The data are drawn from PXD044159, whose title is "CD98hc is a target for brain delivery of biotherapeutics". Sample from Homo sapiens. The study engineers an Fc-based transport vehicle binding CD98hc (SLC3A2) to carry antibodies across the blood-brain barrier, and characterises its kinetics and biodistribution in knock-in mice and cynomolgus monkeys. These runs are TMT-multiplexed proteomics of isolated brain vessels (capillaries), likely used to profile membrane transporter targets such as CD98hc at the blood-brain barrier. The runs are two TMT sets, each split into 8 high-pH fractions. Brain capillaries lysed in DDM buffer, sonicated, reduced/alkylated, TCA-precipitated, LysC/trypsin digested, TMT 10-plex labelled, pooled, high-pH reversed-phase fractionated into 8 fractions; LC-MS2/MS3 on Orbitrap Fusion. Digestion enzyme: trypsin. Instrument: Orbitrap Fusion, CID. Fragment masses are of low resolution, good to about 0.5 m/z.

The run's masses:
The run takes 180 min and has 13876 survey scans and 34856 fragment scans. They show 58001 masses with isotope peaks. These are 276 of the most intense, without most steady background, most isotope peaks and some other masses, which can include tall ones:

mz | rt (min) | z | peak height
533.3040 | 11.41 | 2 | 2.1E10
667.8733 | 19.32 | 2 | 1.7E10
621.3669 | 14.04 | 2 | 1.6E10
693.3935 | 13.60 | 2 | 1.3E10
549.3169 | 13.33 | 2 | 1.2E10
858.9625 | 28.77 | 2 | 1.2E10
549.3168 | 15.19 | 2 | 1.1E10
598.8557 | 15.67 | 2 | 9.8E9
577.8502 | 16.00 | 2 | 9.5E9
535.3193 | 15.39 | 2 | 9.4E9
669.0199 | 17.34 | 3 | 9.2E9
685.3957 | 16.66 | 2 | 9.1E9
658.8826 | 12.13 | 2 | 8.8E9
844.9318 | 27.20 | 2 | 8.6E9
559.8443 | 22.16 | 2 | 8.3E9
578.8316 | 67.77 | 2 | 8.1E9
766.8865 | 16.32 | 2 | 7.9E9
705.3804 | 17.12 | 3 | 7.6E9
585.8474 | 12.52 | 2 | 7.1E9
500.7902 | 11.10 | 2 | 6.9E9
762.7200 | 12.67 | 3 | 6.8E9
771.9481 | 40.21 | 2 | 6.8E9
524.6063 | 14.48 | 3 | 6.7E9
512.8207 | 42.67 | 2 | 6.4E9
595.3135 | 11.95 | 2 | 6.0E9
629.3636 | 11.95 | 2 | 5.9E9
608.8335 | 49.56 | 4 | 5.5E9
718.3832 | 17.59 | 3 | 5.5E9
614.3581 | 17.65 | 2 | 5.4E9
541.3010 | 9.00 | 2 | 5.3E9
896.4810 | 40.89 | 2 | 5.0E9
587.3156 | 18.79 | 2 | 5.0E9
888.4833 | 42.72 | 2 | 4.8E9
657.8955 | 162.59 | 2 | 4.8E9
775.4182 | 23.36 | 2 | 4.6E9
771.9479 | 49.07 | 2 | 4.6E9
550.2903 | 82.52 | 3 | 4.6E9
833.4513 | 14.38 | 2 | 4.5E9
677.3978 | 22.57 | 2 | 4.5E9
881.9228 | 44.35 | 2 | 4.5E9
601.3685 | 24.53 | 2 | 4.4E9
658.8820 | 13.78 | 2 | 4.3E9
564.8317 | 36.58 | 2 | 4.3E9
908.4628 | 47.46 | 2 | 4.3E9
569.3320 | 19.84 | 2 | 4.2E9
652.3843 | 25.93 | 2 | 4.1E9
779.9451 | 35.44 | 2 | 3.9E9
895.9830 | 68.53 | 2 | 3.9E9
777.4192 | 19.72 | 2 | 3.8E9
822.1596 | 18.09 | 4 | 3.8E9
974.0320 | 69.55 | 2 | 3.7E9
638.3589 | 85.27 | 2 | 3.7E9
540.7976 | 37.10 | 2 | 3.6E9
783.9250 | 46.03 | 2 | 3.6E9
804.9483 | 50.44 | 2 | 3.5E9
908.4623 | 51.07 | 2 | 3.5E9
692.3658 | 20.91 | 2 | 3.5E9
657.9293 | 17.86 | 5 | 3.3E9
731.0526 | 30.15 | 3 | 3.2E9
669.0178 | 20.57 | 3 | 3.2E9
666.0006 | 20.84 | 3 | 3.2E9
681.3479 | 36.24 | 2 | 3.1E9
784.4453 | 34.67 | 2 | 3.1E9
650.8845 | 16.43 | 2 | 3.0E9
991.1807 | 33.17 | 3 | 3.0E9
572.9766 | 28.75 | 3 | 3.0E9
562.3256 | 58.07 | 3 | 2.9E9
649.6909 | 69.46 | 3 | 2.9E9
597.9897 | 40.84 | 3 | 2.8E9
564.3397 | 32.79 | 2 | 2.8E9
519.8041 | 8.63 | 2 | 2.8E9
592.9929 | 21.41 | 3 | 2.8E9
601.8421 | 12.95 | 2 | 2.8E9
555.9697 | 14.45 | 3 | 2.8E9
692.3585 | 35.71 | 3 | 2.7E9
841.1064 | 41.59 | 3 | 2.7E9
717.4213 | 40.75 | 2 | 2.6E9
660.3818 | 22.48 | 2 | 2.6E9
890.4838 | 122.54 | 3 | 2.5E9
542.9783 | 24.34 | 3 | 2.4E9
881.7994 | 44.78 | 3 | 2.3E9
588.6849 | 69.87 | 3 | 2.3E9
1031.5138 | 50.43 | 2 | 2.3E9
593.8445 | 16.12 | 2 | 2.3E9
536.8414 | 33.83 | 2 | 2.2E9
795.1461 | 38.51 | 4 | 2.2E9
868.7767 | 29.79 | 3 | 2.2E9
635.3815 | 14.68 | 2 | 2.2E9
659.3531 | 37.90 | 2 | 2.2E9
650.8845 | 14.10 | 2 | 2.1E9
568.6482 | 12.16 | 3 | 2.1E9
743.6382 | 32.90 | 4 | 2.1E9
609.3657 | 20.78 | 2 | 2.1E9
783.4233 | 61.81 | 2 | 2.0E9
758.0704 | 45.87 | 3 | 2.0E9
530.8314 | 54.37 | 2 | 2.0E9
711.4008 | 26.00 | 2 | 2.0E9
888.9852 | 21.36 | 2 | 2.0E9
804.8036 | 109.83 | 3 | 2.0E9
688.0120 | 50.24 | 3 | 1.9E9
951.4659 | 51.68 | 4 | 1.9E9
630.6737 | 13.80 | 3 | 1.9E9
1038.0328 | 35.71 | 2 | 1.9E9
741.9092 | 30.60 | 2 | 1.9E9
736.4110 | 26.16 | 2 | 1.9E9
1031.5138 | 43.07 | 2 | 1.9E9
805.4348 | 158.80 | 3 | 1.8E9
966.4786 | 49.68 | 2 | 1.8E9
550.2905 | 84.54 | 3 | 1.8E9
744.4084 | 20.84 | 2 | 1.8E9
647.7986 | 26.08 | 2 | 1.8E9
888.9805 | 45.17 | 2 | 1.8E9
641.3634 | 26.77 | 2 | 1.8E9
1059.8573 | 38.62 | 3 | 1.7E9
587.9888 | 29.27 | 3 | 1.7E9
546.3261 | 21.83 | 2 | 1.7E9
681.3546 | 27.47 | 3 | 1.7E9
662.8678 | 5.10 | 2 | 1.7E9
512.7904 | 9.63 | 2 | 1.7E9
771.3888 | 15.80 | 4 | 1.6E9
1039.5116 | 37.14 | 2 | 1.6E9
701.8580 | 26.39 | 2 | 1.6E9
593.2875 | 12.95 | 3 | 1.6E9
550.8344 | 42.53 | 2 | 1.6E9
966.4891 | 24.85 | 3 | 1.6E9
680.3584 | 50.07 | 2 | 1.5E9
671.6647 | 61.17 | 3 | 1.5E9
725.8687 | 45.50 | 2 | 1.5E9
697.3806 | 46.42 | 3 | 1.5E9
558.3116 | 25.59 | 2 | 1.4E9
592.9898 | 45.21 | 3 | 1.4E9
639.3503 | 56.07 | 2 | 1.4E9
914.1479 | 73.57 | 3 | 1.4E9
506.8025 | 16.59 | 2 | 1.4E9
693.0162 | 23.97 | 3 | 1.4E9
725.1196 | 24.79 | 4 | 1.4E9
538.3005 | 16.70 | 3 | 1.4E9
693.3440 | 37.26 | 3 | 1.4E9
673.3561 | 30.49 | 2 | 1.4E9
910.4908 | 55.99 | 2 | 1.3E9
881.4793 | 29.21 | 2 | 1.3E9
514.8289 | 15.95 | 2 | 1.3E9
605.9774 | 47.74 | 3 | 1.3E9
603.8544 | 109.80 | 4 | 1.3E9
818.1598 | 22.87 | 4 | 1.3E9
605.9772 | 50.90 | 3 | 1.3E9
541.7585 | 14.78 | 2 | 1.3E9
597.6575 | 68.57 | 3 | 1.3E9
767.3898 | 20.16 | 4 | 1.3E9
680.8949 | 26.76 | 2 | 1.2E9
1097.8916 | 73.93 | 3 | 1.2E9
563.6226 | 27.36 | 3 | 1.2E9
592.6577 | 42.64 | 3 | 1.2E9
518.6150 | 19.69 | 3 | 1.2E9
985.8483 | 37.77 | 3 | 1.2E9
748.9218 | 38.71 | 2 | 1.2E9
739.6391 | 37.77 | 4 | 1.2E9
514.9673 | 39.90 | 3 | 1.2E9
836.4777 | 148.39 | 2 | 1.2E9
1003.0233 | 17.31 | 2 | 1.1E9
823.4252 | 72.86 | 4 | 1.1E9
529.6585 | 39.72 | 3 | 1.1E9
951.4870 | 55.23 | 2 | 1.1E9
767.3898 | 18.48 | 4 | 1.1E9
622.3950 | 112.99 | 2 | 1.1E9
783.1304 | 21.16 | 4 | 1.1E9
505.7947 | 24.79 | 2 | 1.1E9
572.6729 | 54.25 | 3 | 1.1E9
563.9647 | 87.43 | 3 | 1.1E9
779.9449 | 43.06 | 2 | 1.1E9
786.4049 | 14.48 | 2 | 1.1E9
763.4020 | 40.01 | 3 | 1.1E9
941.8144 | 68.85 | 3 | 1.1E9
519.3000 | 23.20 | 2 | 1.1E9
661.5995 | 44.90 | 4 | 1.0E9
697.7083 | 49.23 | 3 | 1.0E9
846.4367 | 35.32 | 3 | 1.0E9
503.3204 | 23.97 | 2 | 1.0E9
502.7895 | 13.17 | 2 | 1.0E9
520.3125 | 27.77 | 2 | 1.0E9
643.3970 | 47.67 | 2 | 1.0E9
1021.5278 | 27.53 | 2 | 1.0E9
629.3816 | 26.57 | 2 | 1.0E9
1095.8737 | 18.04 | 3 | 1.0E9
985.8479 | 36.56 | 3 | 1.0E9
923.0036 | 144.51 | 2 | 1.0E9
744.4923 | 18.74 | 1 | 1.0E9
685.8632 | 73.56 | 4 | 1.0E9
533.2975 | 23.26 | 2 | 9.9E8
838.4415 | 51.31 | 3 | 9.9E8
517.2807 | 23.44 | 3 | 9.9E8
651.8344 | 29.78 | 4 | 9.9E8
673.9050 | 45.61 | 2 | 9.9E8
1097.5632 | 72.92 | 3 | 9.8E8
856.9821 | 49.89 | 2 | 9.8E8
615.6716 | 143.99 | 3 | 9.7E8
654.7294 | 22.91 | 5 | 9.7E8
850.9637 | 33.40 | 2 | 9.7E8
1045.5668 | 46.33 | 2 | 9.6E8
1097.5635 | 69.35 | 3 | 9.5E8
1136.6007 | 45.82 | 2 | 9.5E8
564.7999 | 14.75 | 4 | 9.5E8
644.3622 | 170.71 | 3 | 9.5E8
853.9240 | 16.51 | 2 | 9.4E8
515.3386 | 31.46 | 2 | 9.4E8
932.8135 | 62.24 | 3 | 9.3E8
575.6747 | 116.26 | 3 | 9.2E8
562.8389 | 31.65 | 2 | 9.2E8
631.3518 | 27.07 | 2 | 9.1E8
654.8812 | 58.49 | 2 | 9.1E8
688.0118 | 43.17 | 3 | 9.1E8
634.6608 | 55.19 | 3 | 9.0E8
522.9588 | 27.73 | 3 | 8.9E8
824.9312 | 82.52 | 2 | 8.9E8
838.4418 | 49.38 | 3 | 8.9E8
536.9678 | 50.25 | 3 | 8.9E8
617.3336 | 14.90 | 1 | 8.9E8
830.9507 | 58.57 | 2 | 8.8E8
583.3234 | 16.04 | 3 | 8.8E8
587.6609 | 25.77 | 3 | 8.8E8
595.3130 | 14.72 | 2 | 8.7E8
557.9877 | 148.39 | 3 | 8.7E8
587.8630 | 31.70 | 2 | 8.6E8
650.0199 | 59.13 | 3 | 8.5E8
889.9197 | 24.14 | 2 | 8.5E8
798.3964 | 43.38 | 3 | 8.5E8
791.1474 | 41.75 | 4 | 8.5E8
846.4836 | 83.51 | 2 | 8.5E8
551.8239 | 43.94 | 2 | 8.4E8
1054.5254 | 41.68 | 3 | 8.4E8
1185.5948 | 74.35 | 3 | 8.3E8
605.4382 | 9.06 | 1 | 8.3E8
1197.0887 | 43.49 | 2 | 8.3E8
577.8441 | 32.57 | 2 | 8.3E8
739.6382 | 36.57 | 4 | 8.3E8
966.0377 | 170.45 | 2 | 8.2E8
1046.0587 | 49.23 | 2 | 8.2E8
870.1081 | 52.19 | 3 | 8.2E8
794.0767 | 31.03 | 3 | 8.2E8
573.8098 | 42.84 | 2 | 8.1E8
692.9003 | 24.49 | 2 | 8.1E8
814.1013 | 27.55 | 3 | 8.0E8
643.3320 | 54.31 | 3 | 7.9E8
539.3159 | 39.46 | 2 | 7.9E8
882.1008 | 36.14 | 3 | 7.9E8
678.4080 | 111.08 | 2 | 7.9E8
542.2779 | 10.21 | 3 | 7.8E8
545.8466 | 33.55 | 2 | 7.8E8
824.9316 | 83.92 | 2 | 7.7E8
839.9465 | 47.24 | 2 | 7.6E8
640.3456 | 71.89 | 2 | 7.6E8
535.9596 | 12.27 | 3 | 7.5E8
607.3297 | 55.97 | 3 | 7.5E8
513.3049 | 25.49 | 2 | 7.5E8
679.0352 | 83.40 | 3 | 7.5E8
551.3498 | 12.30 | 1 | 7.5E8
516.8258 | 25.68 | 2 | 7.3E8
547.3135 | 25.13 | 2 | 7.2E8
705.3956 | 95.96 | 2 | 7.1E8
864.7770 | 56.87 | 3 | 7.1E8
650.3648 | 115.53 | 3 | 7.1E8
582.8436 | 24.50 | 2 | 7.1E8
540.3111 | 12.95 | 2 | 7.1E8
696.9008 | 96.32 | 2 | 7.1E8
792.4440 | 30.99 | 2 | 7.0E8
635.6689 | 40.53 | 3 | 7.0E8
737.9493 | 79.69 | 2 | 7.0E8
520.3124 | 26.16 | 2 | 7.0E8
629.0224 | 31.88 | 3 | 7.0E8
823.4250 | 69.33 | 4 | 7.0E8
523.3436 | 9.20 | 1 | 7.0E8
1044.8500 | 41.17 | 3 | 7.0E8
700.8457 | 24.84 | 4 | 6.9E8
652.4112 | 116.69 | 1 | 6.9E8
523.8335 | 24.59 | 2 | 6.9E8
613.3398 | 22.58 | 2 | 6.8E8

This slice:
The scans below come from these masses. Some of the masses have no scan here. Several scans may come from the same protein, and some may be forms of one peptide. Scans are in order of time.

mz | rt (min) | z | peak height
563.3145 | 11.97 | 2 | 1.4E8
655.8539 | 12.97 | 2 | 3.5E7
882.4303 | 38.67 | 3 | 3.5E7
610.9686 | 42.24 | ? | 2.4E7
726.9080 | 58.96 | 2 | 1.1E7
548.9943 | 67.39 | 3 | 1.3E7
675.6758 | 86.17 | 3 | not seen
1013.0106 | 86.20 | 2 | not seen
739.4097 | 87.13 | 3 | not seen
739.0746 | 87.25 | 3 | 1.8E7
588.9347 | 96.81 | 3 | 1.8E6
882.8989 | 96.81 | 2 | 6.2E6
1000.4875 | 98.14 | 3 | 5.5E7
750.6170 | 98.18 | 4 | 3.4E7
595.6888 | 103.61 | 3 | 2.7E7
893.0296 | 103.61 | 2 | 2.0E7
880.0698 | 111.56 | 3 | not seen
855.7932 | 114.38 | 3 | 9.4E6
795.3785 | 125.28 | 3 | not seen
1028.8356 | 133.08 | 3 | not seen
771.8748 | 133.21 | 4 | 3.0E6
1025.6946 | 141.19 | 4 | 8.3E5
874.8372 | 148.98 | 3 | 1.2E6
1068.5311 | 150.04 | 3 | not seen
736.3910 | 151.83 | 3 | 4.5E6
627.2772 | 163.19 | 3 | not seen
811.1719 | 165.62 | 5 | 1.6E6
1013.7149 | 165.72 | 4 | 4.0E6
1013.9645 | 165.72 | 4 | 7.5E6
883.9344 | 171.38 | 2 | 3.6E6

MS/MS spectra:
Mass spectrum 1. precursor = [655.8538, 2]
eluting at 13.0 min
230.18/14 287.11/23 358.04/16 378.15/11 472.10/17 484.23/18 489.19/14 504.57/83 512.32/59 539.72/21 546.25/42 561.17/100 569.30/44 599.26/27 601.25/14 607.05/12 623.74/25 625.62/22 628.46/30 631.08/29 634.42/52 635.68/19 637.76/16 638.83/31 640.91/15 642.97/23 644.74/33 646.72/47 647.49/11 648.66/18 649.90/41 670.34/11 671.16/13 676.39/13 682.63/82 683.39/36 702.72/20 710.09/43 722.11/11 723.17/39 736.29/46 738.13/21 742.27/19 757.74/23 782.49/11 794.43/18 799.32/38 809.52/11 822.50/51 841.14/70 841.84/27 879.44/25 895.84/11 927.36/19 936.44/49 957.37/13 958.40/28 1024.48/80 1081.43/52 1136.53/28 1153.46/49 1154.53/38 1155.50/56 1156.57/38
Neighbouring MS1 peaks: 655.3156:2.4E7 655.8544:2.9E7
Sequence: unknown

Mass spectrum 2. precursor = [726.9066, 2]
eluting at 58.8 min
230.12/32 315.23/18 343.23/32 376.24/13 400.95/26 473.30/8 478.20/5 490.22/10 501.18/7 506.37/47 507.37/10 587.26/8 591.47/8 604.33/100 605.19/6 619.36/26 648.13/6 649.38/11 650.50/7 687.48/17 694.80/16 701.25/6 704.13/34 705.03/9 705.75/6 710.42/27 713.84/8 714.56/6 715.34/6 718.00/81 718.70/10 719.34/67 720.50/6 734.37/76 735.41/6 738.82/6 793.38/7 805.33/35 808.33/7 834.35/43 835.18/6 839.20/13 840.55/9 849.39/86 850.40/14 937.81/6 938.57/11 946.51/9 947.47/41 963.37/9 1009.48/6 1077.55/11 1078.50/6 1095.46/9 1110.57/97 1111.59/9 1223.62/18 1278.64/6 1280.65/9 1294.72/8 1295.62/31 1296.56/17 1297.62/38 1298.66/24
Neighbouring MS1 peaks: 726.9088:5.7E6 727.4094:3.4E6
Sequence: [TMT6plex]-IYIDDNNK[TMT6plex], secure, 99%
From: Phosphatidylinositol 5-phosphate 4-kinase type-2 alpha (PIP4K2A, P48426)
Peak labels:
ion	m/z
y3	604.33
y7	1110.57
b5	849.39
parent-H2O^2+	718.00
b4	734.37
y4	719.34
b2	506.37
y5	834.35
y6	947.47
b1	343.23
b3	619.36
a1	315.23
b5 M+1	850.40
y1	376.24
b7	1077.55
y2	490.22
b2 M+1	507.37
y7 M+1	1111.59
b6-NH3	946.51
b6	963.37
a3	591.47
y3-NH3	587.26
y2-NH3	473.30
y4-H2O	701.25
y3 M+1	605.19
b4 M+1	735.41
y4 M+1	720.50
y5 M+1	835.18
b7 M+1	1078.50
a2	478.20

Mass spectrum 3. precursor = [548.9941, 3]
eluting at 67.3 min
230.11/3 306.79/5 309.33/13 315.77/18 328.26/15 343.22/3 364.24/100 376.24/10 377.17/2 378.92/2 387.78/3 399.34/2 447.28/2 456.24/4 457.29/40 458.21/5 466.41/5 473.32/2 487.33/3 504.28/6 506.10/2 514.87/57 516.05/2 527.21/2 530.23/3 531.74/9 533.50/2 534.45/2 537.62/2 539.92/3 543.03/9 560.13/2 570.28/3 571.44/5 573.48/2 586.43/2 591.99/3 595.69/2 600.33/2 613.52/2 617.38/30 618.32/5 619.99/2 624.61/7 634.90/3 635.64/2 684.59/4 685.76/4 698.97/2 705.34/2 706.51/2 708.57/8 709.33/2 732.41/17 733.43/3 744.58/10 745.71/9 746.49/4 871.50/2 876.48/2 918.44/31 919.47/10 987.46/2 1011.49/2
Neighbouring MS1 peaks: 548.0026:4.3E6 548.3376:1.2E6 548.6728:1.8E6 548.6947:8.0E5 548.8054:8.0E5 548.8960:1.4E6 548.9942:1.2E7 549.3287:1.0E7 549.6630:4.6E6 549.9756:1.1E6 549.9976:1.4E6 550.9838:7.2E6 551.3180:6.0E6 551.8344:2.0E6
Sequence: [TMT6plex]-LLRDADDLQK[TMT6plex], secure, 99%
From: Apolipoprotein E (APOE, P02649)
Peak labels:
ion	m/z
b4^2+	364.24
b7^2+	514.87
b6^2+	457.29
y6	918.44
y3	617.38
y4	732.41
y3^2+	309.33
y1	376.24
y6 M+1	919.47
parent-H2O^3+	543.03
y2	504.28
y3 M+1	618.32
b3^2+	306.79
b8^2+	571.44
b2	456.24
y4 M+1	733.43
b1	343.22
y1 M+1	377.17

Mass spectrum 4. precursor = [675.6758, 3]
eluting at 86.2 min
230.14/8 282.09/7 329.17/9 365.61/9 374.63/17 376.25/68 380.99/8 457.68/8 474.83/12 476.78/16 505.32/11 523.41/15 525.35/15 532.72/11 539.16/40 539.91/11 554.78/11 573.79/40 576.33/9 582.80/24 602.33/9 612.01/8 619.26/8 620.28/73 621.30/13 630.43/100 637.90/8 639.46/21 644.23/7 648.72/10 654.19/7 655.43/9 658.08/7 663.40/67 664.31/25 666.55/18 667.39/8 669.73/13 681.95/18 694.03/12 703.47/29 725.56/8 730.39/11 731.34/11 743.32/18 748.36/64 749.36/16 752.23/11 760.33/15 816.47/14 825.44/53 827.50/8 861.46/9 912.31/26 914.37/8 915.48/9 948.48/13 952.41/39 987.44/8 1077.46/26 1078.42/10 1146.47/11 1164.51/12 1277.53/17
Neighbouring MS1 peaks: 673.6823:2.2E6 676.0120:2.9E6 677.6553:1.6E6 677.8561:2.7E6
Sequence: [TMT6plex]-C[Carbamidomethyl]IC[Carbamidomethyl]PPGYSLQN[Deamidated]EK[TMT6plex], probable, 90%; or [TMT6plex]-C[Carbamidomethyl]IC[Carbamidomethyl]PPGYSLQ[Deamidated]NEK[TMT6plex], outside chance, 10%
Same sequence; the site is what is uncertain.
From: Fibrillin-1 (FBN1, P35555)
Peak labels for the first candidate:
ion	m/z
b9-H2O^2+	630.43
y3	620.28
y1	376.25
b3	663.40
y4	748.36
b12^2+	825.44
b7^2+	539.16
b8-H2O^2+	573.79
b10^2+	703.47
b7	1077.46
b3 M+1	664.31
b8^2+	582.80
b9^2+	639.46
y10^2+	681.95
y4^2+	374.63
b9	1277.53
y4 M+1	749.36
b4	760.33
b12-H2O^2+	816.47
y6	948.48
parent-H2O^3+	669.73
y3 M+1	621.30
b8	1164.51
y6^2+	474.83
y4-H2O	730.39
b8-H2O	1146.47
y2	505.32
b7 M+1	1078.42
y5	861.46
y3-H2O	602.33
b6^2+	457.68
b6	914.37

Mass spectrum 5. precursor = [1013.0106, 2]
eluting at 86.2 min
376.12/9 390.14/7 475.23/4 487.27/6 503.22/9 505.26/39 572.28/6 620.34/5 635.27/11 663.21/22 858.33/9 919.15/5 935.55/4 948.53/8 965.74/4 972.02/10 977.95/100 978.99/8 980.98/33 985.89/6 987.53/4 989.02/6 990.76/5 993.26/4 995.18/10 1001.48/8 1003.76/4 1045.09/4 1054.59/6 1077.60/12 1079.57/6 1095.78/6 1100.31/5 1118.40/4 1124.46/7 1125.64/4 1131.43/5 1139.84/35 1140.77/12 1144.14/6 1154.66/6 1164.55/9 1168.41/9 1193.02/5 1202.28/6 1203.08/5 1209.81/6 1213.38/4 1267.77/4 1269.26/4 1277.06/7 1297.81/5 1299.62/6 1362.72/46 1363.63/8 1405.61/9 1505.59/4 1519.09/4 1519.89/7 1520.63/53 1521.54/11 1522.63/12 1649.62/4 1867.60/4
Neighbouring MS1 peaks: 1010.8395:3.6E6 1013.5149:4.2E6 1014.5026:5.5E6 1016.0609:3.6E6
Same neutral mass as scan 4, at another charge and at about the same time. Shared peaks include scan 4's b3, b7, b8, y1, y2, y3 and y6.
Sequence: [TMT6plex]-C[Carbamidomethyl]IC[Carbamidomethyl]PPGYSLQN[Deamidated]EK[TMT6plex], secure, 99%
From: Fibrillin-1 (FBN1, P35555)
Peak labels:
ion	m/z
b11	1520.63
y10	1362.72
y2	505.26
b3	663.21
y11	1522.63
b7	1077.60
b11 M+1	1521.54
a3	635.27
b8	1164.55
b2	503.22
b10	1405.61
y1	376.12
y8	1168.41
y10 M+1	1363.63
y6	948.53
b1	390.14
y2-H2O	487.27
y3	620.34
a2	475.23
b12	1649.62
y11-NH3	1505.59

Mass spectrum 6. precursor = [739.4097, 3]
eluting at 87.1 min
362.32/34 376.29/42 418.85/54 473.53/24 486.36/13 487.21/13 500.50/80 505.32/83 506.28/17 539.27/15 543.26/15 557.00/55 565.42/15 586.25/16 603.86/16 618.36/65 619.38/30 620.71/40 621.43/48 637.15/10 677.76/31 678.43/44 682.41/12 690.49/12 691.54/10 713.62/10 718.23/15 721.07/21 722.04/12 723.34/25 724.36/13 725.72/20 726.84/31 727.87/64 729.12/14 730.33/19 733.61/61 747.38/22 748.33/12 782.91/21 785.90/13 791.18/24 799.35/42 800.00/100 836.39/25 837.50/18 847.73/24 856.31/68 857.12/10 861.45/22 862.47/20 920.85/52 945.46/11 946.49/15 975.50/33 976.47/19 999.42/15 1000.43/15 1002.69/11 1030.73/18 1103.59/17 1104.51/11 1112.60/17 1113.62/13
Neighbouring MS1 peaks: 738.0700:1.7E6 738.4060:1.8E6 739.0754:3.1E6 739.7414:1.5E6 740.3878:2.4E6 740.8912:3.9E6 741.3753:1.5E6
Sequence: [TMT6plex]-NLEHLYLQNNEIEK[TMT6plex] at M+1, probable, 95%
From: Osteomodulin (OMD, Q99983)
Peak labels:
ion	m/z
y2	505.32
b6^2+	500.50
b12^2+	856.31
y3	618.36
b7^2+	557.00
b5^2+	418.85
b13^2+	920.85
b11^2+	799.35
y1	376.29
b8^2+	620.71
b4^2+	362.32
y6	975.50
b9^2+	677.76
y3 M+1	619.38
b5	836.39
b4	723.34
y5	861.45
y4	747.38
y6 M+1	976.47
y7	1103.59
b7	1112.60
y2 M+1	506.28
b3	586.25
b6	999.42
b4 M+1	724.36
b7 M+1	1113.62
y9^2+	690.49
y4 M+1	748.33
y7 M+1	1104.51

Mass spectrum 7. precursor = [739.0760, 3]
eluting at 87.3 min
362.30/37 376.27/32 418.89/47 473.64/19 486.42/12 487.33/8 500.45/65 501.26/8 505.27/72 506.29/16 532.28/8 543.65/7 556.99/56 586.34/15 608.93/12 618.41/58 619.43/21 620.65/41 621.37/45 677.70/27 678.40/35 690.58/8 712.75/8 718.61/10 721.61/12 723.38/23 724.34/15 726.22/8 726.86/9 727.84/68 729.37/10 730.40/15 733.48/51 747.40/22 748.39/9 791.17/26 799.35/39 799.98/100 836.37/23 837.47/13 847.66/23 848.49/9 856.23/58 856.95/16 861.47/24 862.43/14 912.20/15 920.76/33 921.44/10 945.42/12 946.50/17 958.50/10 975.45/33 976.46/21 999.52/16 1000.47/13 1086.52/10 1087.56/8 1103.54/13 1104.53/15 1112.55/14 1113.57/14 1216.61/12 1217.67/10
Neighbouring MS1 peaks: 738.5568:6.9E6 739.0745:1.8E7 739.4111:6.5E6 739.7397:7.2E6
Sequence: [TMT6plex]-NLEHLYLQNNEIEK[TMT6plex], secure, 99%
From: Osteomodulin (OMD, Q99983)
Peak labels:
ion	m/z
y2	505.27
b6^2+	500.45
b12^2+	856.23
y3	618.41
b7^2+	556.99
b5^2+	418.89
b8^2+	620.65
b11^2+	799.35
b4^2+	362.30
y6	975.45
b13^2+	920.76
y1	376.27
b9^2+	677.70
y5	861.47
b4	723.38
b5	836.37
y4	747.40
y3 M+1	619.43
y6 M+1	976.46
y2 M+1	506.29
b6	999.52
b3	586.34
y4-NH3	730.40
y5 M+1	862.43
b7	1112.55
y7	1103.54
b5 M+1	837.47
y8^2+	608.93
y8	1216.61
y6-NH3	958.50
y4-H2O	729.37
y8 M+1	1217.67
y7-NH3	1086.52
y4 M+1	748.39
y9^2+	690.58
y7-NH3 M+1	1087.56

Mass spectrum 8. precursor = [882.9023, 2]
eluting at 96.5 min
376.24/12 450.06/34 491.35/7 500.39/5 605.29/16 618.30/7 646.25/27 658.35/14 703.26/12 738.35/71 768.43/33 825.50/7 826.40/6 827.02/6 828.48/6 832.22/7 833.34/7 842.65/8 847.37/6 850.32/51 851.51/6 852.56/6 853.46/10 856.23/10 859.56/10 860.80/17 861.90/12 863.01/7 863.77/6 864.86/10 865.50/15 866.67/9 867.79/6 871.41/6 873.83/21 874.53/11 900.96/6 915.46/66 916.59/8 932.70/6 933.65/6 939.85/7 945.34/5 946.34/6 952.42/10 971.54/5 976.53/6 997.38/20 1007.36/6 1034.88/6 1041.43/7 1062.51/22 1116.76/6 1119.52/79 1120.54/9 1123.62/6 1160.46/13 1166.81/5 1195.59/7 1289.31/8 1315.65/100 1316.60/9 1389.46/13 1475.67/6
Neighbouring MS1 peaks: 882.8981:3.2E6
Sequence: C[Carbamidomethyl]EC[Carbamidomethyl]PVGFFYNDK[TMT6plex], secure, 99%
From: Fibrillin-1 (FBN1, P35555)
Peak labels:
ion	m/z
y9	1315.65
y7	1119.52
y10^2+	738.35
y5	915.46
b7	850.32
b3	450.06
y4	768.43
b5	646.25
y6	1062.51
parent-H2O^2+	873.83
b8	997.38
y3	605.29
y9^2+	658.35
b11	1389.46
b9	1160.46
b6	703.26
y1	376.24
y7 M+1	1120.54
y9 M+1	1316.60
y5 M+1	916.59
a5	618.30
b7-H2O	832.22
y2	491.35
b7 M+1	851.51
y10	1475.67

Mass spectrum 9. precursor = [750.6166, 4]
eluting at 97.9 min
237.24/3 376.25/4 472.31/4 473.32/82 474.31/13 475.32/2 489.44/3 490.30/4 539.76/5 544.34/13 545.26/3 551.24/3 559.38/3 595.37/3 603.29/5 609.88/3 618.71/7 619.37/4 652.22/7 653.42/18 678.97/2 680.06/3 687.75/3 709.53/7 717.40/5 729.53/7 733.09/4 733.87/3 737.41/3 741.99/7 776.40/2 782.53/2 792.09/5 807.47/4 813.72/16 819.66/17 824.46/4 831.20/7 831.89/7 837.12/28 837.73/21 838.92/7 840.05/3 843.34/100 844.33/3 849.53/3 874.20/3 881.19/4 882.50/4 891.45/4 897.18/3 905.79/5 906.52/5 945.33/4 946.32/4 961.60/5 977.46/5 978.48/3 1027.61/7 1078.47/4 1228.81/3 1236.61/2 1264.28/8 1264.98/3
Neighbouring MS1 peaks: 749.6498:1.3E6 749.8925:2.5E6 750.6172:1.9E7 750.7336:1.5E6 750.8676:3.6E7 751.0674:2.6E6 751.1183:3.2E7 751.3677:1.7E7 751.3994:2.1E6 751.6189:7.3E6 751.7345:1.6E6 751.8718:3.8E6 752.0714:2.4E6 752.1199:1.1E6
Sequence: [TMT6plex]-TGYTPDITGTSC[Carbamidomethyl]VDLNEC[Carbamidomethyl]NQAPK[TMT6plex], secure, 99%
From: Fibrillin-1 (FBN1, P35555)
Peak labels:
ion	m/z
b21^3+	843.34
y2	473.32
b11-H2O^2+	653.42
y2 M+1	474.31
y3	544.34
b21^2+	1264.28
b17^2+	1027.61
b4	652.22
b7	977.46
y15^2+	961.60
y1	376.25
y13^2+	882.50
b8	1078.47
y6	946.32
y3 M+1	545.26
b3	551.24
b14^2+	849.53
b7 M+1	978.48
b10	1236.61

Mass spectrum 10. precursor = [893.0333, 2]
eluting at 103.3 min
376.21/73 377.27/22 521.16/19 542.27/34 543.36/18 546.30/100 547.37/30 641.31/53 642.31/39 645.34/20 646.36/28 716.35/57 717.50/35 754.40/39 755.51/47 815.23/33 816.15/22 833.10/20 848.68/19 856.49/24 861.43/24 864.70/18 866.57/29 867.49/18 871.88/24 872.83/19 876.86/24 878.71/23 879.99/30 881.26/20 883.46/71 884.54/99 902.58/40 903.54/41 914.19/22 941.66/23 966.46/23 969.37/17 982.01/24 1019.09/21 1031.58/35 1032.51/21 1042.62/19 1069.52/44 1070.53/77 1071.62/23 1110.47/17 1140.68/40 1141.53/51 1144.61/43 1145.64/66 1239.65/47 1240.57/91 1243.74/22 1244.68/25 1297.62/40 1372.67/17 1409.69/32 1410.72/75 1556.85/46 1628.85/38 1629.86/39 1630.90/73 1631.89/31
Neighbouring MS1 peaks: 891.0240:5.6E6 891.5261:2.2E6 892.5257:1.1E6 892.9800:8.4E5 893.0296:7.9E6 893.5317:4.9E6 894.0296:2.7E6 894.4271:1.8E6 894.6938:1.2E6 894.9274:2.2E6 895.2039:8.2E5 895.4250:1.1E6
Sequence: [TMT6plex]-PSQVLEGEAVGIK[TMT6plex], secure, 99%
From: Integrin alpha-7 (ITGA7, Q13683)
Peak labels:
ion	m/z
y3	546.30
y1	376.21
b6	883.46
y5	716.35
b4	641.31
b10	1239.65
b8	1069.52
y9	1144.61
y7	902.58
b9	1140.68
b5	754.40
y8	1031.58
b3	542.27
b12	1409.69
y3 M+1	547.37
y1 M+1	377.27
y10	1243.74
y8 M+1	1032.51
y4	645.34

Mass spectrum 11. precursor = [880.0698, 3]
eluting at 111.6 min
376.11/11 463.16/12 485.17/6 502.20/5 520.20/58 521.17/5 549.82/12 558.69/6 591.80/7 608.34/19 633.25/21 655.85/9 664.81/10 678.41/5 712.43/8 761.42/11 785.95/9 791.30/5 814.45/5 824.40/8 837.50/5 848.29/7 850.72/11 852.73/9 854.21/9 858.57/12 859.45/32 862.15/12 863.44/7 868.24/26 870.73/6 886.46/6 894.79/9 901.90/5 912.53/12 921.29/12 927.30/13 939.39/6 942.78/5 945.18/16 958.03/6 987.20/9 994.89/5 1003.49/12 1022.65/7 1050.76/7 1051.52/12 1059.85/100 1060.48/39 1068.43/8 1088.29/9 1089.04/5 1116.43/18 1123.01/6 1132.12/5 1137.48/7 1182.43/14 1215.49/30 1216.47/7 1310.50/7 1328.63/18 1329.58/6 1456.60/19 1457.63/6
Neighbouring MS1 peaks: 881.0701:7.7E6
Sequence: [TMT6plex]-EGYC[Carbamidomethyl]FTEVLQNM[Oxidation]C[Carbamidomethyl]QIGSSNR, secure, 99%
From: Fibrillin-1 (FBN1, P35555)
Peak labels:
ion	m/z
b15^2+	1059.85
y5	520.20
b12^2+	859.45
b8	1215.49
y6	633.25
b10	1456.60
b8^2+	608.34
b9	1328.63
b7	1116.43
y10	1182.43
y8	921.29
b14^2+	1003.49
y4	463.16
y7	761.42
y3	376.11
b9^2+	664.81
y11^2+	655.85
b11^2+	785.95
y9	1068.43
y12^2+	712.43
y11	1310.50
y10^2+	591.80
b8 M+1	1216.47
b17-H2O^2+	1123.01
b9 M+1	1329.58
b5	886.46
b13^2+	939.39
b10 M+1	1457.63
y5-H2O	502.20
y5 M+1	521.17

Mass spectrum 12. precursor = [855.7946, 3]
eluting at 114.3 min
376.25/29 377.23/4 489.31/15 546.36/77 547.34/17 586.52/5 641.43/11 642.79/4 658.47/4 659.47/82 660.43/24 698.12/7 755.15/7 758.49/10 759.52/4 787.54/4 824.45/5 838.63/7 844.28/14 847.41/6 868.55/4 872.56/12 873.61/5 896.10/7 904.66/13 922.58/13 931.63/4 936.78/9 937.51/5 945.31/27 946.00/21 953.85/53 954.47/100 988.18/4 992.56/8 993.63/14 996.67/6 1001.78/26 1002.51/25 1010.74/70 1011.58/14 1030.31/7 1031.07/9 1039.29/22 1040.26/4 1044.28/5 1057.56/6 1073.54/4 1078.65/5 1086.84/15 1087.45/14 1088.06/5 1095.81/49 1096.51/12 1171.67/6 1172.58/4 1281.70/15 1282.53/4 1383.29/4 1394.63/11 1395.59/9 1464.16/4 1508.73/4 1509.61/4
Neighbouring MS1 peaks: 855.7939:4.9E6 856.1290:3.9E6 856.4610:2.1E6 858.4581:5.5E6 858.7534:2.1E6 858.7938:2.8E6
Sequence: NGLLTEHNIC[Carbamidomethyl]EINGQNVIGLK[TMT6plex], secure, 99%
From: Syntenin-1 (SDCBP, O00560)
Peak labels:
ion	m/z
y4	659.47
y3	546.36
b18^2+	1010.74
b17^2+	953.85
b20^2+	1095.81
y1	376.25
y4 M+1	660.43
b19^2+	1039.29
y3 M+1	547.34
y2	489.31
b11	1281.70
y13^2+	844.28
b16^2+	904.66
y6	872.56
b11^2+ or y4-H2O	641.43
b12	1394.63
y5	758.49
b12 M+1	1395.59
b9	992.56
y9	1171.67
y8	1057.56
b15^2+	847.41
y9^2+	586.52
y6 M+1	873.61
y1 M+1	377.23
b13	1508.73
b11 M+1	1282.53
b13 M+1	1509.61
y10^2+	642.79
y9 M+1	1172.58
y12^2+	787.54
y5 M+1	759.52

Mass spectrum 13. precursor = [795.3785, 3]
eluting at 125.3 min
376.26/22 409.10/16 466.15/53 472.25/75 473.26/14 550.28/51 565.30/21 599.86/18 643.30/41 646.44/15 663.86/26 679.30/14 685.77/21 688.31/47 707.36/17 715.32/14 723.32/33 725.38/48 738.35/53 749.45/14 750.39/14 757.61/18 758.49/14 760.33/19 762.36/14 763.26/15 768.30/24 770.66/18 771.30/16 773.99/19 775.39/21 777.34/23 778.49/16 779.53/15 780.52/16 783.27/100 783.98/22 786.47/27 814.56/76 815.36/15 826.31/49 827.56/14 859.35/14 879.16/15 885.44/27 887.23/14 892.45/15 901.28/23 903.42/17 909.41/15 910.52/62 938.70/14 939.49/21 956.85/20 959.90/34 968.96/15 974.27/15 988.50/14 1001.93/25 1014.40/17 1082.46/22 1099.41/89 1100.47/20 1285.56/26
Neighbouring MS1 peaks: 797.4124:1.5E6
Sequence: [TMT6plex]-EIPGVC[Carbamidomethyl]EN[Deamidated]GVC[Carbamidomethyl]INM[Oxidation]VGSFR, probable, 95%
From: Fibrillin-1 (FBN1, P35555)
Peak labels:
ion	m/z
y9	1099.41
b2	472.25
b14^2+	910.52
y4	466.15
y9^2+	550.28
y7	826.31
b5	725.38
b10^2+	643.30
b15^2+	959.90
b11^2+	723.32
b6	885.44
b10	1285.56
y5	565.30
y12^2+	685.77
y8	939.49
y17^2+	956.85
y9 M+1	1100.47
y10^2+	599.86
b5-H2O	707.36
b7	1014.40
y3	409.10
b2 M+1	473.26
b16^2+	988.50

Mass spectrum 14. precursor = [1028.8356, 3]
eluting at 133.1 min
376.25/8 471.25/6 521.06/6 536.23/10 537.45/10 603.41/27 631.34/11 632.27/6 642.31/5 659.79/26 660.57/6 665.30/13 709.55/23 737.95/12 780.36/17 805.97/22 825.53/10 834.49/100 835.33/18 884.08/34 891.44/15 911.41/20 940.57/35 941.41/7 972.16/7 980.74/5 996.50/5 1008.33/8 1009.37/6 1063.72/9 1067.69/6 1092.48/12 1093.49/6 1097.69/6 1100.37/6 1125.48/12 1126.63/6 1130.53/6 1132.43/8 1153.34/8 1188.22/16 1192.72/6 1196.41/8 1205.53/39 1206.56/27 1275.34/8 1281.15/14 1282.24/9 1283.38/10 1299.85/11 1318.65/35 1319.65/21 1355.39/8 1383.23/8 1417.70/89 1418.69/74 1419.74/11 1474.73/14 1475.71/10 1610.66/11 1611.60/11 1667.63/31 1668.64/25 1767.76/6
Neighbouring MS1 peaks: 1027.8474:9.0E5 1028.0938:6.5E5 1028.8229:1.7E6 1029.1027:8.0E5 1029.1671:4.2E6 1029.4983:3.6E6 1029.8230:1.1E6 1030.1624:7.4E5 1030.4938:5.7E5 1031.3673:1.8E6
Sequence: [TMT6plex]-QIC[Carbamidomethyl]PYGSGIIVGPDDSAVDMDEC[Carbamidomethyl]K[TMT6plex], probable, 90%
From: Fibrillin-1 (FBN1, P35555)
Peak labels:
ion	m/z
y13^2+	834.49
b11	1417.70
b11 M+1	1418.69
b9	1205.53
y15^2+	940.57
b10	1318.65
y14^2+	884.08
y13	1667.63
b9 M+1	1206.56
b9^2+ or a3	603.41
b10^2+	659.79
y13 M+1	1668.64
b11^2+	709.55
y12^2+	805.97
b10 M+1	1319.65
y5	911.41
y4	780.36
b5	891.44
b12	1474.73
y3	665.30
b12^2+	737.95
y7	1125.48
b8	1092.48
b3	631.34
y12 M+1	1611.60
y12	1610.66
y2	536.23
y13-H2O^2+	825.53
b12 M+1	1475.71
b22^2+	1275.34
y6-H2O	1008.33
b20^2+	1153.34
b23^2+ or y23-H2O^2+	1355.39
y8	1196.41
y1	376.25
b8 M+1	1093.49
b2	471.25
y19^2+	1097.69
b3 M+1	632.27
y7 M+1	1126.63
y9^2+	642.31
b17^2+	980.74

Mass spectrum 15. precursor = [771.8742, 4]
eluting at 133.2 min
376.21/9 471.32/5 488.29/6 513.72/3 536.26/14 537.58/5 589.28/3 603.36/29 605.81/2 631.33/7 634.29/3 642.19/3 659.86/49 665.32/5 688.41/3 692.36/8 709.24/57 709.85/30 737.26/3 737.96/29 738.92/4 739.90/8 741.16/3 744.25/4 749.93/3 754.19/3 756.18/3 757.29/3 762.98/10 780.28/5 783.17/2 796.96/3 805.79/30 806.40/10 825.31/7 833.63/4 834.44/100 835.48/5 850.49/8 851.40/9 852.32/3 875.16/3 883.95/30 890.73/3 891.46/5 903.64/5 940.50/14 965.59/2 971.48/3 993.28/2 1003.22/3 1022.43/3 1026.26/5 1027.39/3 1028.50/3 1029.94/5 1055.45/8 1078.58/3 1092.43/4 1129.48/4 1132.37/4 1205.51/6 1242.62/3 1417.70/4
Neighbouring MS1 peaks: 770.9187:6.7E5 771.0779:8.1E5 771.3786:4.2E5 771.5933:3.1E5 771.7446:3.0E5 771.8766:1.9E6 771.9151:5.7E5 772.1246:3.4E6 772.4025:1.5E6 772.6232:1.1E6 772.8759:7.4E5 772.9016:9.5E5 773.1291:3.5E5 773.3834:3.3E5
The same neutral mass as scan 14, at another charge and at about the same time. The peaks in common include scan 14's y1, y2, y3, y4, y12^2+, y13^2+, y14^2+ and y15^2+.
Sequence: [TMT6plex]-QIC[Carbamidomethyl]PYGSGIIVGPDDSAVDMDEC[Carbamidomethyl]K[TMT6plex], secure, 99%
From: Fibrillin-1 (FBN1, P35555)
Peak labels:
ion	m/z
y13^2+	834.44
b10^2+	659.86
y12^2+	805.79
b11^2+	709.85
y14^2+	883.95
a3 or b9^2+	603.36
b12^2+	737.96
y15^2+	940.50
y2	536.26
y1	376.21
b3	631.33
b9	1205.51
y4	780.28
b5	891.46
y3	665.32
b2	471.32
b18^2+	1029.94
b8	1092.43
b11	1417.70
y11^2+	757.29
y6^2+	513.72
b17-H2O^2+	971.48

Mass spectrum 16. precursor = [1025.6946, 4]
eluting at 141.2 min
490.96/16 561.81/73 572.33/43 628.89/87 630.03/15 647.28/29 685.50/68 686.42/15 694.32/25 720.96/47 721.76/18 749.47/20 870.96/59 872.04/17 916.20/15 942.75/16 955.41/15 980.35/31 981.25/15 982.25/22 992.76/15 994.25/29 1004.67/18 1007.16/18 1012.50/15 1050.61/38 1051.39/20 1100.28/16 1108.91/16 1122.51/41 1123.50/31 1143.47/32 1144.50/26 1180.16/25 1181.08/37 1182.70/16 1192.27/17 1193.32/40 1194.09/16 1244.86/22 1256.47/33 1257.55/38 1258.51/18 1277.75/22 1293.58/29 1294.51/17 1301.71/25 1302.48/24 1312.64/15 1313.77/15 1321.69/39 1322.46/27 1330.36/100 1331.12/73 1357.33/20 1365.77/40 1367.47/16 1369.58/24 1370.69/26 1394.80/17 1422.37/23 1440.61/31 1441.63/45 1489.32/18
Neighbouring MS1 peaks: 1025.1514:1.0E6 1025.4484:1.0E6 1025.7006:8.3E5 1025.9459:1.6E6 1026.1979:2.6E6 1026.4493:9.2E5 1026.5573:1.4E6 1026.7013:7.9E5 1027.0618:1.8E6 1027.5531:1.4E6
Sequence: [TMT6plex]-C[Carbamidomethyl]EC[Carbamidomethyl]PFGYILAGNEC[Carbamidomethyl]VDTDEC[Carbamidomethyl]SVGNPC[Carbamidomethyl]GNGTC[Carbamidomethyl]K[TMT6plex] at M+1, probable, 85%; or anything else, outside chance, 15%
From: Fibrillin-1 (FBN1, P35555)
Peak labels:
ion	m/z
y22^2+	1330.36
y8^2+	561.81
y8	1122.51
y23^2+	1365.77
y17^2+	1050.61
b8	1256.47
b7	1143.47
y8 M+1	1123.50
b6	980.35
b10	1440.61
y10	1293.58
y10^2+	647.28
b9 M+1	1370.69
b7 M+1	1144.50
y19^2+	1180.16
y4	694.32
y21^2+ or b20-H2O^2+	1301.71
b9	1369.58
y24^2+	1422.37
y20^2+	1244.86
b24^2+	1489.32
y10 M+1	1294.51
b17^2+	1108.91
y18^2+	1100.28
y16^2+	992.76
b6 M+1	981.25

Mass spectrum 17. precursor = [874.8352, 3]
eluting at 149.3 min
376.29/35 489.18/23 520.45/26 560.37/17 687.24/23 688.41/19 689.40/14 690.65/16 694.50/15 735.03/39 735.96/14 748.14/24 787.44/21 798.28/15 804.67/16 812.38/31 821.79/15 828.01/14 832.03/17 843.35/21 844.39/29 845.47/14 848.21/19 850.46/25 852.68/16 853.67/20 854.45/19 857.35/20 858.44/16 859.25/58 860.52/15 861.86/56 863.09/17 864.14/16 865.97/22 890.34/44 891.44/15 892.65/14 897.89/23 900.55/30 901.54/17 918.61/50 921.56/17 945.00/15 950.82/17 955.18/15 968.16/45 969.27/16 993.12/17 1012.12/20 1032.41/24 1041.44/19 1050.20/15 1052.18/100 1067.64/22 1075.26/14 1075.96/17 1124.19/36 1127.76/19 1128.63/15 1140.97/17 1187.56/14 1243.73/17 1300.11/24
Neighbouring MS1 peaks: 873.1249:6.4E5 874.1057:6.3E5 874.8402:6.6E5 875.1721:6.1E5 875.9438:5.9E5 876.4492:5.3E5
Sequence: [TMT6plex]-IVITGDADIDHDQ[Deamidated]VLVQAIK[TMT6plex], probable, 85%; or anything else, outside chance, 15%
From: Protein 4.1 (EPB41, P11171)
Peak labels:
ion	m/z
b14^2+	861.86
b15^2+	918.61
b16^2+	968.16
b19^2+	1124.19
y1	376.29
b13^2+	812.38
y6	900.55
b12^2+ or y11^2+	748.14
y14^2+	897.89
y2	489.18
b18^2+	1067.64
y5	787.44
b9	1127.76
y6 M+1	901.54
y3	560.37
y19^2+	1140.97
y9	1243.73
b11^2+ or y10^2+	690.65

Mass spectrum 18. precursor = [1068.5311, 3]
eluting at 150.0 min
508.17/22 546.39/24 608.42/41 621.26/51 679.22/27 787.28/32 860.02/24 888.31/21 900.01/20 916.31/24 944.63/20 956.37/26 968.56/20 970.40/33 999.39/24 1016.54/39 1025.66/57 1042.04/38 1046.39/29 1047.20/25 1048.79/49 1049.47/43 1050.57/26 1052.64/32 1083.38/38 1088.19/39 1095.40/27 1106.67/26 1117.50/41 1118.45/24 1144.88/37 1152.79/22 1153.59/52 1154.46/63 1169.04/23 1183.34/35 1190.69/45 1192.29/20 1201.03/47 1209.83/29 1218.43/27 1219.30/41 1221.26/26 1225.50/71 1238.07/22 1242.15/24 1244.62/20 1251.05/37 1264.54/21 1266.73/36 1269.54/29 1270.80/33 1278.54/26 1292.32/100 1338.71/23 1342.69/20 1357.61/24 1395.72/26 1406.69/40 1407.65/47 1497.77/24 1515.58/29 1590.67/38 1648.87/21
Sequence: [TMT6plex]-VTAGNDEVEAAAQAAGIHDAIMAFPEGYR, secure, 99%
From: ATP-binding cassette sub-family B member 6 (ABCB6, Q9NP58)
Peak labels:
ion	m/z
b24^2+	1292.32
y10	1154.46
b19^2+	1025.66
y5	621.26
b21^2+	1117.50
y12	1406.69
y9	1083.38
y22^2+	1144.88
y24^2+	1266.73
b22^2+	1183.34
y8	970.40
b6	787.28
b28^2+	1515.58
y11	1269.54
y21^2+	1095.40
b23^2+	1218.43
b12	1357.61
y16^2+	860.02
b7	916.31

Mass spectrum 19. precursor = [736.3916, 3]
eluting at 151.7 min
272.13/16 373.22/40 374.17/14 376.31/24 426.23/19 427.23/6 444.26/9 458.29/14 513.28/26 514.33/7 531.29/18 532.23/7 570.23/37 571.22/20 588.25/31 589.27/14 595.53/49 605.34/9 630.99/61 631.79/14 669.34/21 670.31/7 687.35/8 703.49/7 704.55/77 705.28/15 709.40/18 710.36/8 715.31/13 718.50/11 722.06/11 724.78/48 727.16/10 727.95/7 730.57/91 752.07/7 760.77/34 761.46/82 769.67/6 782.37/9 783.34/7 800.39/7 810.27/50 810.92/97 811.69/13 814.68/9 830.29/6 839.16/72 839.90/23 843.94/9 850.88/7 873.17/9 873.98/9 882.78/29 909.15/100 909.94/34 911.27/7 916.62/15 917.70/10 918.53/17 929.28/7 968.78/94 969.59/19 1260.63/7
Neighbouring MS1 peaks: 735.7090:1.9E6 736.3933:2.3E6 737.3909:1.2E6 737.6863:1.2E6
Sequence: [TMT6plex]-LLEM[Oxidation]EEQAAFLVGSATPR, secure, 99%
From: Amine oxidase [copper-containing] 3 (AOC3, Q16853)
Peak labels:
ion	m/z
b15-H2O^2+	909.15
b12^2+	810.92
b16^2+	968.78
parent-H2O^3+	730.57
b10^2+	704.55
b13^2+	839.16
b9^2+	630.99
b8^2+	595.53
y3	373.22
b11^2+	760.77
y6	588.25
b14^2+	882.78
y5-H2O	513.28
y7-H2O	669.34
y4-H2O	426.23
y5	531.29
y2	272.13
y3 M+1	374.17
y6 M+1	589.27
y4	444.26
y8-H2O	782.37
y7	687.35
y8	800.39
b9	1260.63
y5 M+1	532.23
b11-H2O^2+	752.07

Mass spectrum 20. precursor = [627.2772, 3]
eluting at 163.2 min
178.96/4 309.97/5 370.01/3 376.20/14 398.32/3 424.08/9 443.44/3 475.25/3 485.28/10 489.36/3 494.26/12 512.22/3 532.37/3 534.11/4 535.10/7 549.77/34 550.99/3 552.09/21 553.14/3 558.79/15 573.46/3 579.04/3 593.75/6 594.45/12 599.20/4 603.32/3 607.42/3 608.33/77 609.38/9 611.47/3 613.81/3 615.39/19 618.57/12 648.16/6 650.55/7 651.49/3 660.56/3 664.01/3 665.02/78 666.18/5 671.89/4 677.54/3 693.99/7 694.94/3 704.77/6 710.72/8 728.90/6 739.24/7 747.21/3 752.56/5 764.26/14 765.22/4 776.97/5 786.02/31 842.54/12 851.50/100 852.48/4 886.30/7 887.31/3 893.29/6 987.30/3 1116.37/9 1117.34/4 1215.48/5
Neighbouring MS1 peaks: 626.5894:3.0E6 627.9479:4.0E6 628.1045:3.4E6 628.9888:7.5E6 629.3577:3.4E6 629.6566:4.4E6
Relative to scan 11, the neutral mass is about 758.38 Da lighter. The peaks in common include that scan's b5, b7, b8, b8^2+, b9^2+ and b11^2+. Moved by the same mass: that scan's y9 to 309.97 (y2 here), y10 to 424.08 (y3 here), y11 to 552.09 (y4 here).
Sequence: [TMT6plex]-EGYC[Carbamidomethyl]FTEVLQNMC[Carbamidomethyl], secure, 99%
From: Fibrillin-1 (FBN1, P35555)
Peak labels:
ion	m/z
b12^2+	851.50
b9^2+	665.02
b8^2+	608.33
b7-H2O^2+	549.77
b11^2+	786.02
y4	552.09
b7^2+	558.79
y6	764.26
b6^2+	494.26
b12-H2O^2+	842.54
b6-H2O^2+	485.28
y3	424.08
b7	1116.37
b5	886.30
y4-NH3	535.10
b4	739.24
y7	893.29
b10^2+	728.90
y5-NH3	648.16
b8	1215.48
y2	309.97
b7 M+1	1117.34
y1	178.96
y4-H2O	534.11
y6 M+1	765.22
b8-H2O^2+	599.20
y6-NH3	747.21
b5 M+1	887.31
y4 M+1	553.14
b6	987.30

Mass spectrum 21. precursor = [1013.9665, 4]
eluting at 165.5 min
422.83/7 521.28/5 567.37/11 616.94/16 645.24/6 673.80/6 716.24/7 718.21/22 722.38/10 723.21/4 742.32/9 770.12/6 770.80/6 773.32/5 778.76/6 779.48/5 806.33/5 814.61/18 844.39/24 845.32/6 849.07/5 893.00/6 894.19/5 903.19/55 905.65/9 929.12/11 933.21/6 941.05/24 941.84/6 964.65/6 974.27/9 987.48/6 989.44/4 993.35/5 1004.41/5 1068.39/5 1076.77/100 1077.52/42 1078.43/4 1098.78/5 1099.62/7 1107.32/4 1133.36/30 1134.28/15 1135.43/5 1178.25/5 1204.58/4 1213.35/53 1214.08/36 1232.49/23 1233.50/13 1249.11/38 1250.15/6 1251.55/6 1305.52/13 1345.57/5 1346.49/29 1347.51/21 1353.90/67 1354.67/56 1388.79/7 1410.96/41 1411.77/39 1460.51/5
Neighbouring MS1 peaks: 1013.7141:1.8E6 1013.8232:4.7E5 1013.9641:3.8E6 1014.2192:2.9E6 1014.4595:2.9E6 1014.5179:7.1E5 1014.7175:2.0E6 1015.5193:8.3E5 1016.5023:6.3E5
Sequence: [TMT6plex]-GDQDAGAC[Carbamidomethyl]EVNPLAC[Carbamidomethyl]LPQAAAC[Carbamidomethyl]APDLPAFSHGGFSHN[Deamidated], uncertain, 50%; or [TMT6plex]-GDQDAGAC[Carbamidomethyl]EVNPLAC[Carbamidomethyl]LPQAAAC[Carbamidomethyl]APDLPAFSHGGFSHN at M+1, outside chance, 30%; or anything else, outside chance, 20%
Deamidation and a 13C precursor both add about 1 Da.
From: Amine oxidase [copper-containing] 3 (AOC3, Q16853), if the peptide is right
Peak labels for the first candidate:
ion	m/z
y21^2+	1076.77
y26^2+	1353.90
y26^3+	903.19
y23^2+	1213.35
y27^2+	1410.96
y24^2+	1249.11
b9 or y22^2+	1133.36
b11	1346.49
b7	844.39
y27^3+	941.05
b10	1232.49
b11 M+1	1347.51
b14^2+	814.61
b10^2+	616.94
b10 M+1	1233.50
y25^2+	1305.52
b9^2+	567.37
y18^2+	929.12
b12^2+	722.38
y14^2+	742.32
y28^3+	974.27
b5	716.24
y19^2+	964.65
b7 M+1	845.32
b4	645.24
b8	1004.41
b6	773.32

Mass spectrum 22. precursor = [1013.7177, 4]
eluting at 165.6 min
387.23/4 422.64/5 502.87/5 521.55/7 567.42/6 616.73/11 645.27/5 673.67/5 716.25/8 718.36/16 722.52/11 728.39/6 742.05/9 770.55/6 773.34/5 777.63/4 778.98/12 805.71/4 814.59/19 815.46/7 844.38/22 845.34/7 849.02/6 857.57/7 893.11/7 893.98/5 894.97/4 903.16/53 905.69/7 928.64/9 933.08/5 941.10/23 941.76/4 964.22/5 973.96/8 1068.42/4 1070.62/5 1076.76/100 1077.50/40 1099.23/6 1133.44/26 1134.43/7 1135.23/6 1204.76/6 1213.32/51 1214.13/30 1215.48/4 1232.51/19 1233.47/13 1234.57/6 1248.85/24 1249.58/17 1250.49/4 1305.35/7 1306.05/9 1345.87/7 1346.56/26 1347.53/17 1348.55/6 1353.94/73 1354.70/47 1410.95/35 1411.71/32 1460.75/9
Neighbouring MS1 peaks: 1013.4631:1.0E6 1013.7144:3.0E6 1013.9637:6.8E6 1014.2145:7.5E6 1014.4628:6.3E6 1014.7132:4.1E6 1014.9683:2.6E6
Sequence: [TMT6plex]-GDQDAGAC[Carbamidomethyl]EVNPLAC[Carbamidomethyl]LPQAAAC[Carbamidomethyl]APDLPAFSHGGFSHN, probable, 90%
From: Amine oxidase [copper-containing] 3 (AOC3, Q16853)
Peak labels:
ion	m/z
y21^2+	1076.76
y26^2+	1353.94
y26^3+	903.16
y23^2+	1213.32
y27^2+	1410.95
b9	1133.44
b11	1346.56
y24^2+	1248.85
y27^3+	941.10
b7	844.38
b10	1232.51
b14^2+	814.59
b11 M+1	1347.53
y21^3+	718.36
b10 M+1	1233.47
b13^2+	778.98
b12^2+	722.52
b10^2+	616.73
y18^2+	928.64
y14^2+	742.05
b5	716.25
b9 M+1	1134.43
y25^2+	1305.35
y17^2+	893.11
b7 M+1	845.34
y16^2+	857.57
b19^2+	1099.23
y19^2+	964.22
b6	773.34
b4	645.27
b10-NH3	1215.48

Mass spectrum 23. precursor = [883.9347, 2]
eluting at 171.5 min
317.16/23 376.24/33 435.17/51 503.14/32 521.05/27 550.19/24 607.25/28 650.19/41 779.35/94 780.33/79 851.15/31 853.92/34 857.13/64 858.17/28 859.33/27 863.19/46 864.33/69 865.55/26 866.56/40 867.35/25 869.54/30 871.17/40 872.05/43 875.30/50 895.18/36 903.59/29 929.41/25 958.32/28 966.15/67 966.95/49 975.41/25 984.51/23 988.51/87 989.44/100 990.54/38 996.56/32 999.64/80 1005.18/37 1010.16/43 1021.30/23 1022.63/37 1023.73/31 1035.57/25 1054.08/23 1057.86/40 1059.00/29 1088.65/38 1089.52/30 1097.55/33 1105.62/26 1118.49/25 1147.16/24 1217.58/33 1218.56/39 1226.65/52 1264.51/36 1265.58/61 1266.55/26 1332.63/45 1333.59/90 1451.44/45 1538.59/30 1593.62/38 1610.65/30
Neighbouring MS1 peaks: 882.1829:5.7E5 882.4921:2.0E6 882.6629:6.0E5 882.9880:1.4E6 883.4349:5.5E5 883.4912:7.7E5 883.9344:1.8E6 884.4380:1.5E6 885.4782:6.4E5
Sequence: [TMT6plex]-SWFEPLVEDMQ[Deamidated]R, probable, 95%
From: Apolipoprotein E (APOE, P02649)
Peak labels:
ion	m/z
b6	989.44
b4	779.35
y8	988.51
y3	435.17
parent-H2O^2+	875.30
b9	1332.63
b3	650.19
b7	1088.65
b6 M+1	990.54
y10	1264.51
b8	1217.58
b2	503.14
b7 M+1	1089.52
y4	550.19
b1	317.16

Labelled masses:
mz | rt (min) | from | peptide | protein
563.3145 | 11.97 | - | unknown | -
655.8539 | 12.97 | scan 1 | unknown | -
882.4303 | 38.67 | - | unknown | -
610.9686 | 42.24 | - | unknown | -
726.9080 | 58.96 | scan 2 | [TMT6plex]-IYIDDNNK[TMT6plex] | PIP4K2A
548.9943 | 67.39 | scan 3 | [TMT6plex]-LLRDADDLQK[TMT6plex] | APOE
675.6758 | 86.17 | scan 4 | [TMT6plex]-C[Carbamidomethyl]IC[Carbamidomethyl]PPGYSLQN[Deamidated]EK[TMT6plex] (site uncertain) | FBN1
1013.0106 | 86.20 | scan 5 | [TMT6plex]-C[Carbamidomethyl]IC[Carbamidomethyl]PPGYSLQN[Deamidated]EK[TMT6plex] | FBN1
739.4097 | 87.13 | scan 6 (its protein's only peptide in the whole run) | [TMT6plex]-NLEHLYLQNNEIEK[TMT6plex] at M+1 | OMD (rests on one peptide)
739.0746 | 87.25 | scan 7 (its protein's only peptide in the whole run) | [TMT6plex]-NLEHLYLQNNEIEK[TMT6plex] | OMD (rests on one peptide)
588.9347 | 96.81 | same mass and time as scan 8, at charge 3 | C[Carbamidomethyl]EC[Carbamidomethyl]PVGFFYNDK[TMT6plex] | FBN1
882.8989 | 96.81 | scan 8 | C[Carbamidomethyl]EC[Carbamidomethyl]PVGFFYNDK[TMT6plex] | FBN1
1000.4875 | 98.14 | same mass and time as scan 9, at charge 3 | [TMT6plex]-TGYTPDITGTSC[Carbamidomethyl]VDLNEC[Carbamidomethyl]NQAPK[TMT6plex] | FBN1
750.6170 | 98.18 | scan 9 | [TMT6plex]-TGYTPDITGTSC[Carbamidomethyl]VDLNEC[Carbamidomethyl]NQAPK[TMT6plex] | FBN1
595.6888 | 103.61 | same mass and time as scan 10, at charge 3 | [TMT6plex]-PSQVLEGEAVGIK[TMT6plex] | ITGA7
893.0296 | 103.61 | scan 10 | [TMT6plex]-PSQVLEGEAVGIK[TMT6plex] | ITGA7
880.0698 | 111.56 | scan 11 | [TMT6plex]-EGYC[Carbamidomethyl]FTEVLQNM[Oxidation]C[Carbamidomethyl]QIGSSNR | FBN1
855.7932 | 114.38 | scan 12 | NGLLTEHNIC[Carbamidomethyl]EINGQNVIGLK[TMT6plex] | SDCBP
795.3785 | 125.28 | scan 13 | [TMT6plex]-EIPGVC[Carbamidomethyl]EN[Deamidated]GVC[Carbamidomethyl]INM[Oxidation]VGSFR | FBN1
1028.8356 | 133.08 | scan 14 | [TMT6plex]-QIC[Carbamidomethyl]PYGSGIIVGPDDSAVDMDEC[Carbamidomethyl]K[TMT6plex] | FBN1
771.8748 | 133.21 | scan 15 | [TMT6plex]-QIC[Carbamidomethyl]PYGSGIIVGPDDSAVDMDEC[Carbamidomethyl]K[TMT6plex] | FBN1
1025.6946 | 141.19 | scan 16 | [TMT6plex]-C[Carbamidomethyl]EC[Carbamidomethyl]PFGYILAGNEC[Carbamidomethyl]VDTDEC[Carbamidomethyl]SVGNPC[Carbamidomethyl]GNGTC[Carbamidomethyl]K[TMT6plex] at M+1 | FBN1
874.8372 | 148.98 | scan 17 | [TMT6plex]-IVITGDADIDHDQ[Deamidated]VLVQAIK[TMT6plex] | EPB41
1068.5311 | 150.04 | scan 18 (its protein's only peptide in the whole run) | [TMT6plex]-VTAGNDEVEAAAQAAGIHDAIMAFPEGYR | ABCB6 (rests on one peptide)
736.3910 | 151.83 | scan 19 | [TMT6plex]-LLEM[Oxidation]EEQAAFLVGSATPR | AOC3
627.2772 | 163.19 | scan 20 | [TMT6plex]-EGYC[Carbamidomethyl]FTEVLQNMC[Carbamidomethyl] | FBN1
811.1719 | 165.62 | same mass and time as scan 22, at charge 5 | [TMT6plex]-GDQDAGAC[Carbamidomethyl]EVNPLAC[Carbamidomethyl]LPQAAAC[Carbamidomethyl]APDLPAFSHGGFSHN | AOC3
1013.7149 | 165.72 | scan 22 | [TMT6plex]-GDQDAGAC[Carbamidomethyl]EVNPLAC[Carbamidomethyl]LPQAAAC[Carbamidomethyl]APDLPAFSHGGFSHN | AOC3
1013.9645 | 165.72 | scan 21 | [TMT6plex]-GDQDAGAC[Carbamidomethyl]EVNPLAC[Carbamidomethyl]LPQAAAC[Carbamidomethyl]APDLPAFSHGGFSHN[Deamidated] (uncertain) | AOC3, if the peptide is right
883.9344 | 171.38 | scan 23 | [TMT6plex]-SWFEPLVEDMQ[Deamidated]R | APOE

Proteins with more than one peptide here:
- Scans 3 and 23: 2 peptides of Apolipoprotein E (APOE, P02649). These scans cover residues 166-175 and 281-292 of its 317 residues.
- Scans 4, 5, 8, 9, 11, 13, 14, 15, 16 and 20: 8 peptides of Fibrillin-1 (FBN1, P35555). These scans cover residues 1772-1802, 1998-2010, 2109-2132, 2151-2182, 2336-2355 and 2431-2453 of its 2871 residues.
- Scans 19 and 22: 2 peptides of Amine oxidase [copper-containing] 3 (AOC3, Q16853). These scans cover residues 568-585 and 727-763 of its 763 residues. Scan 21 may belong here too.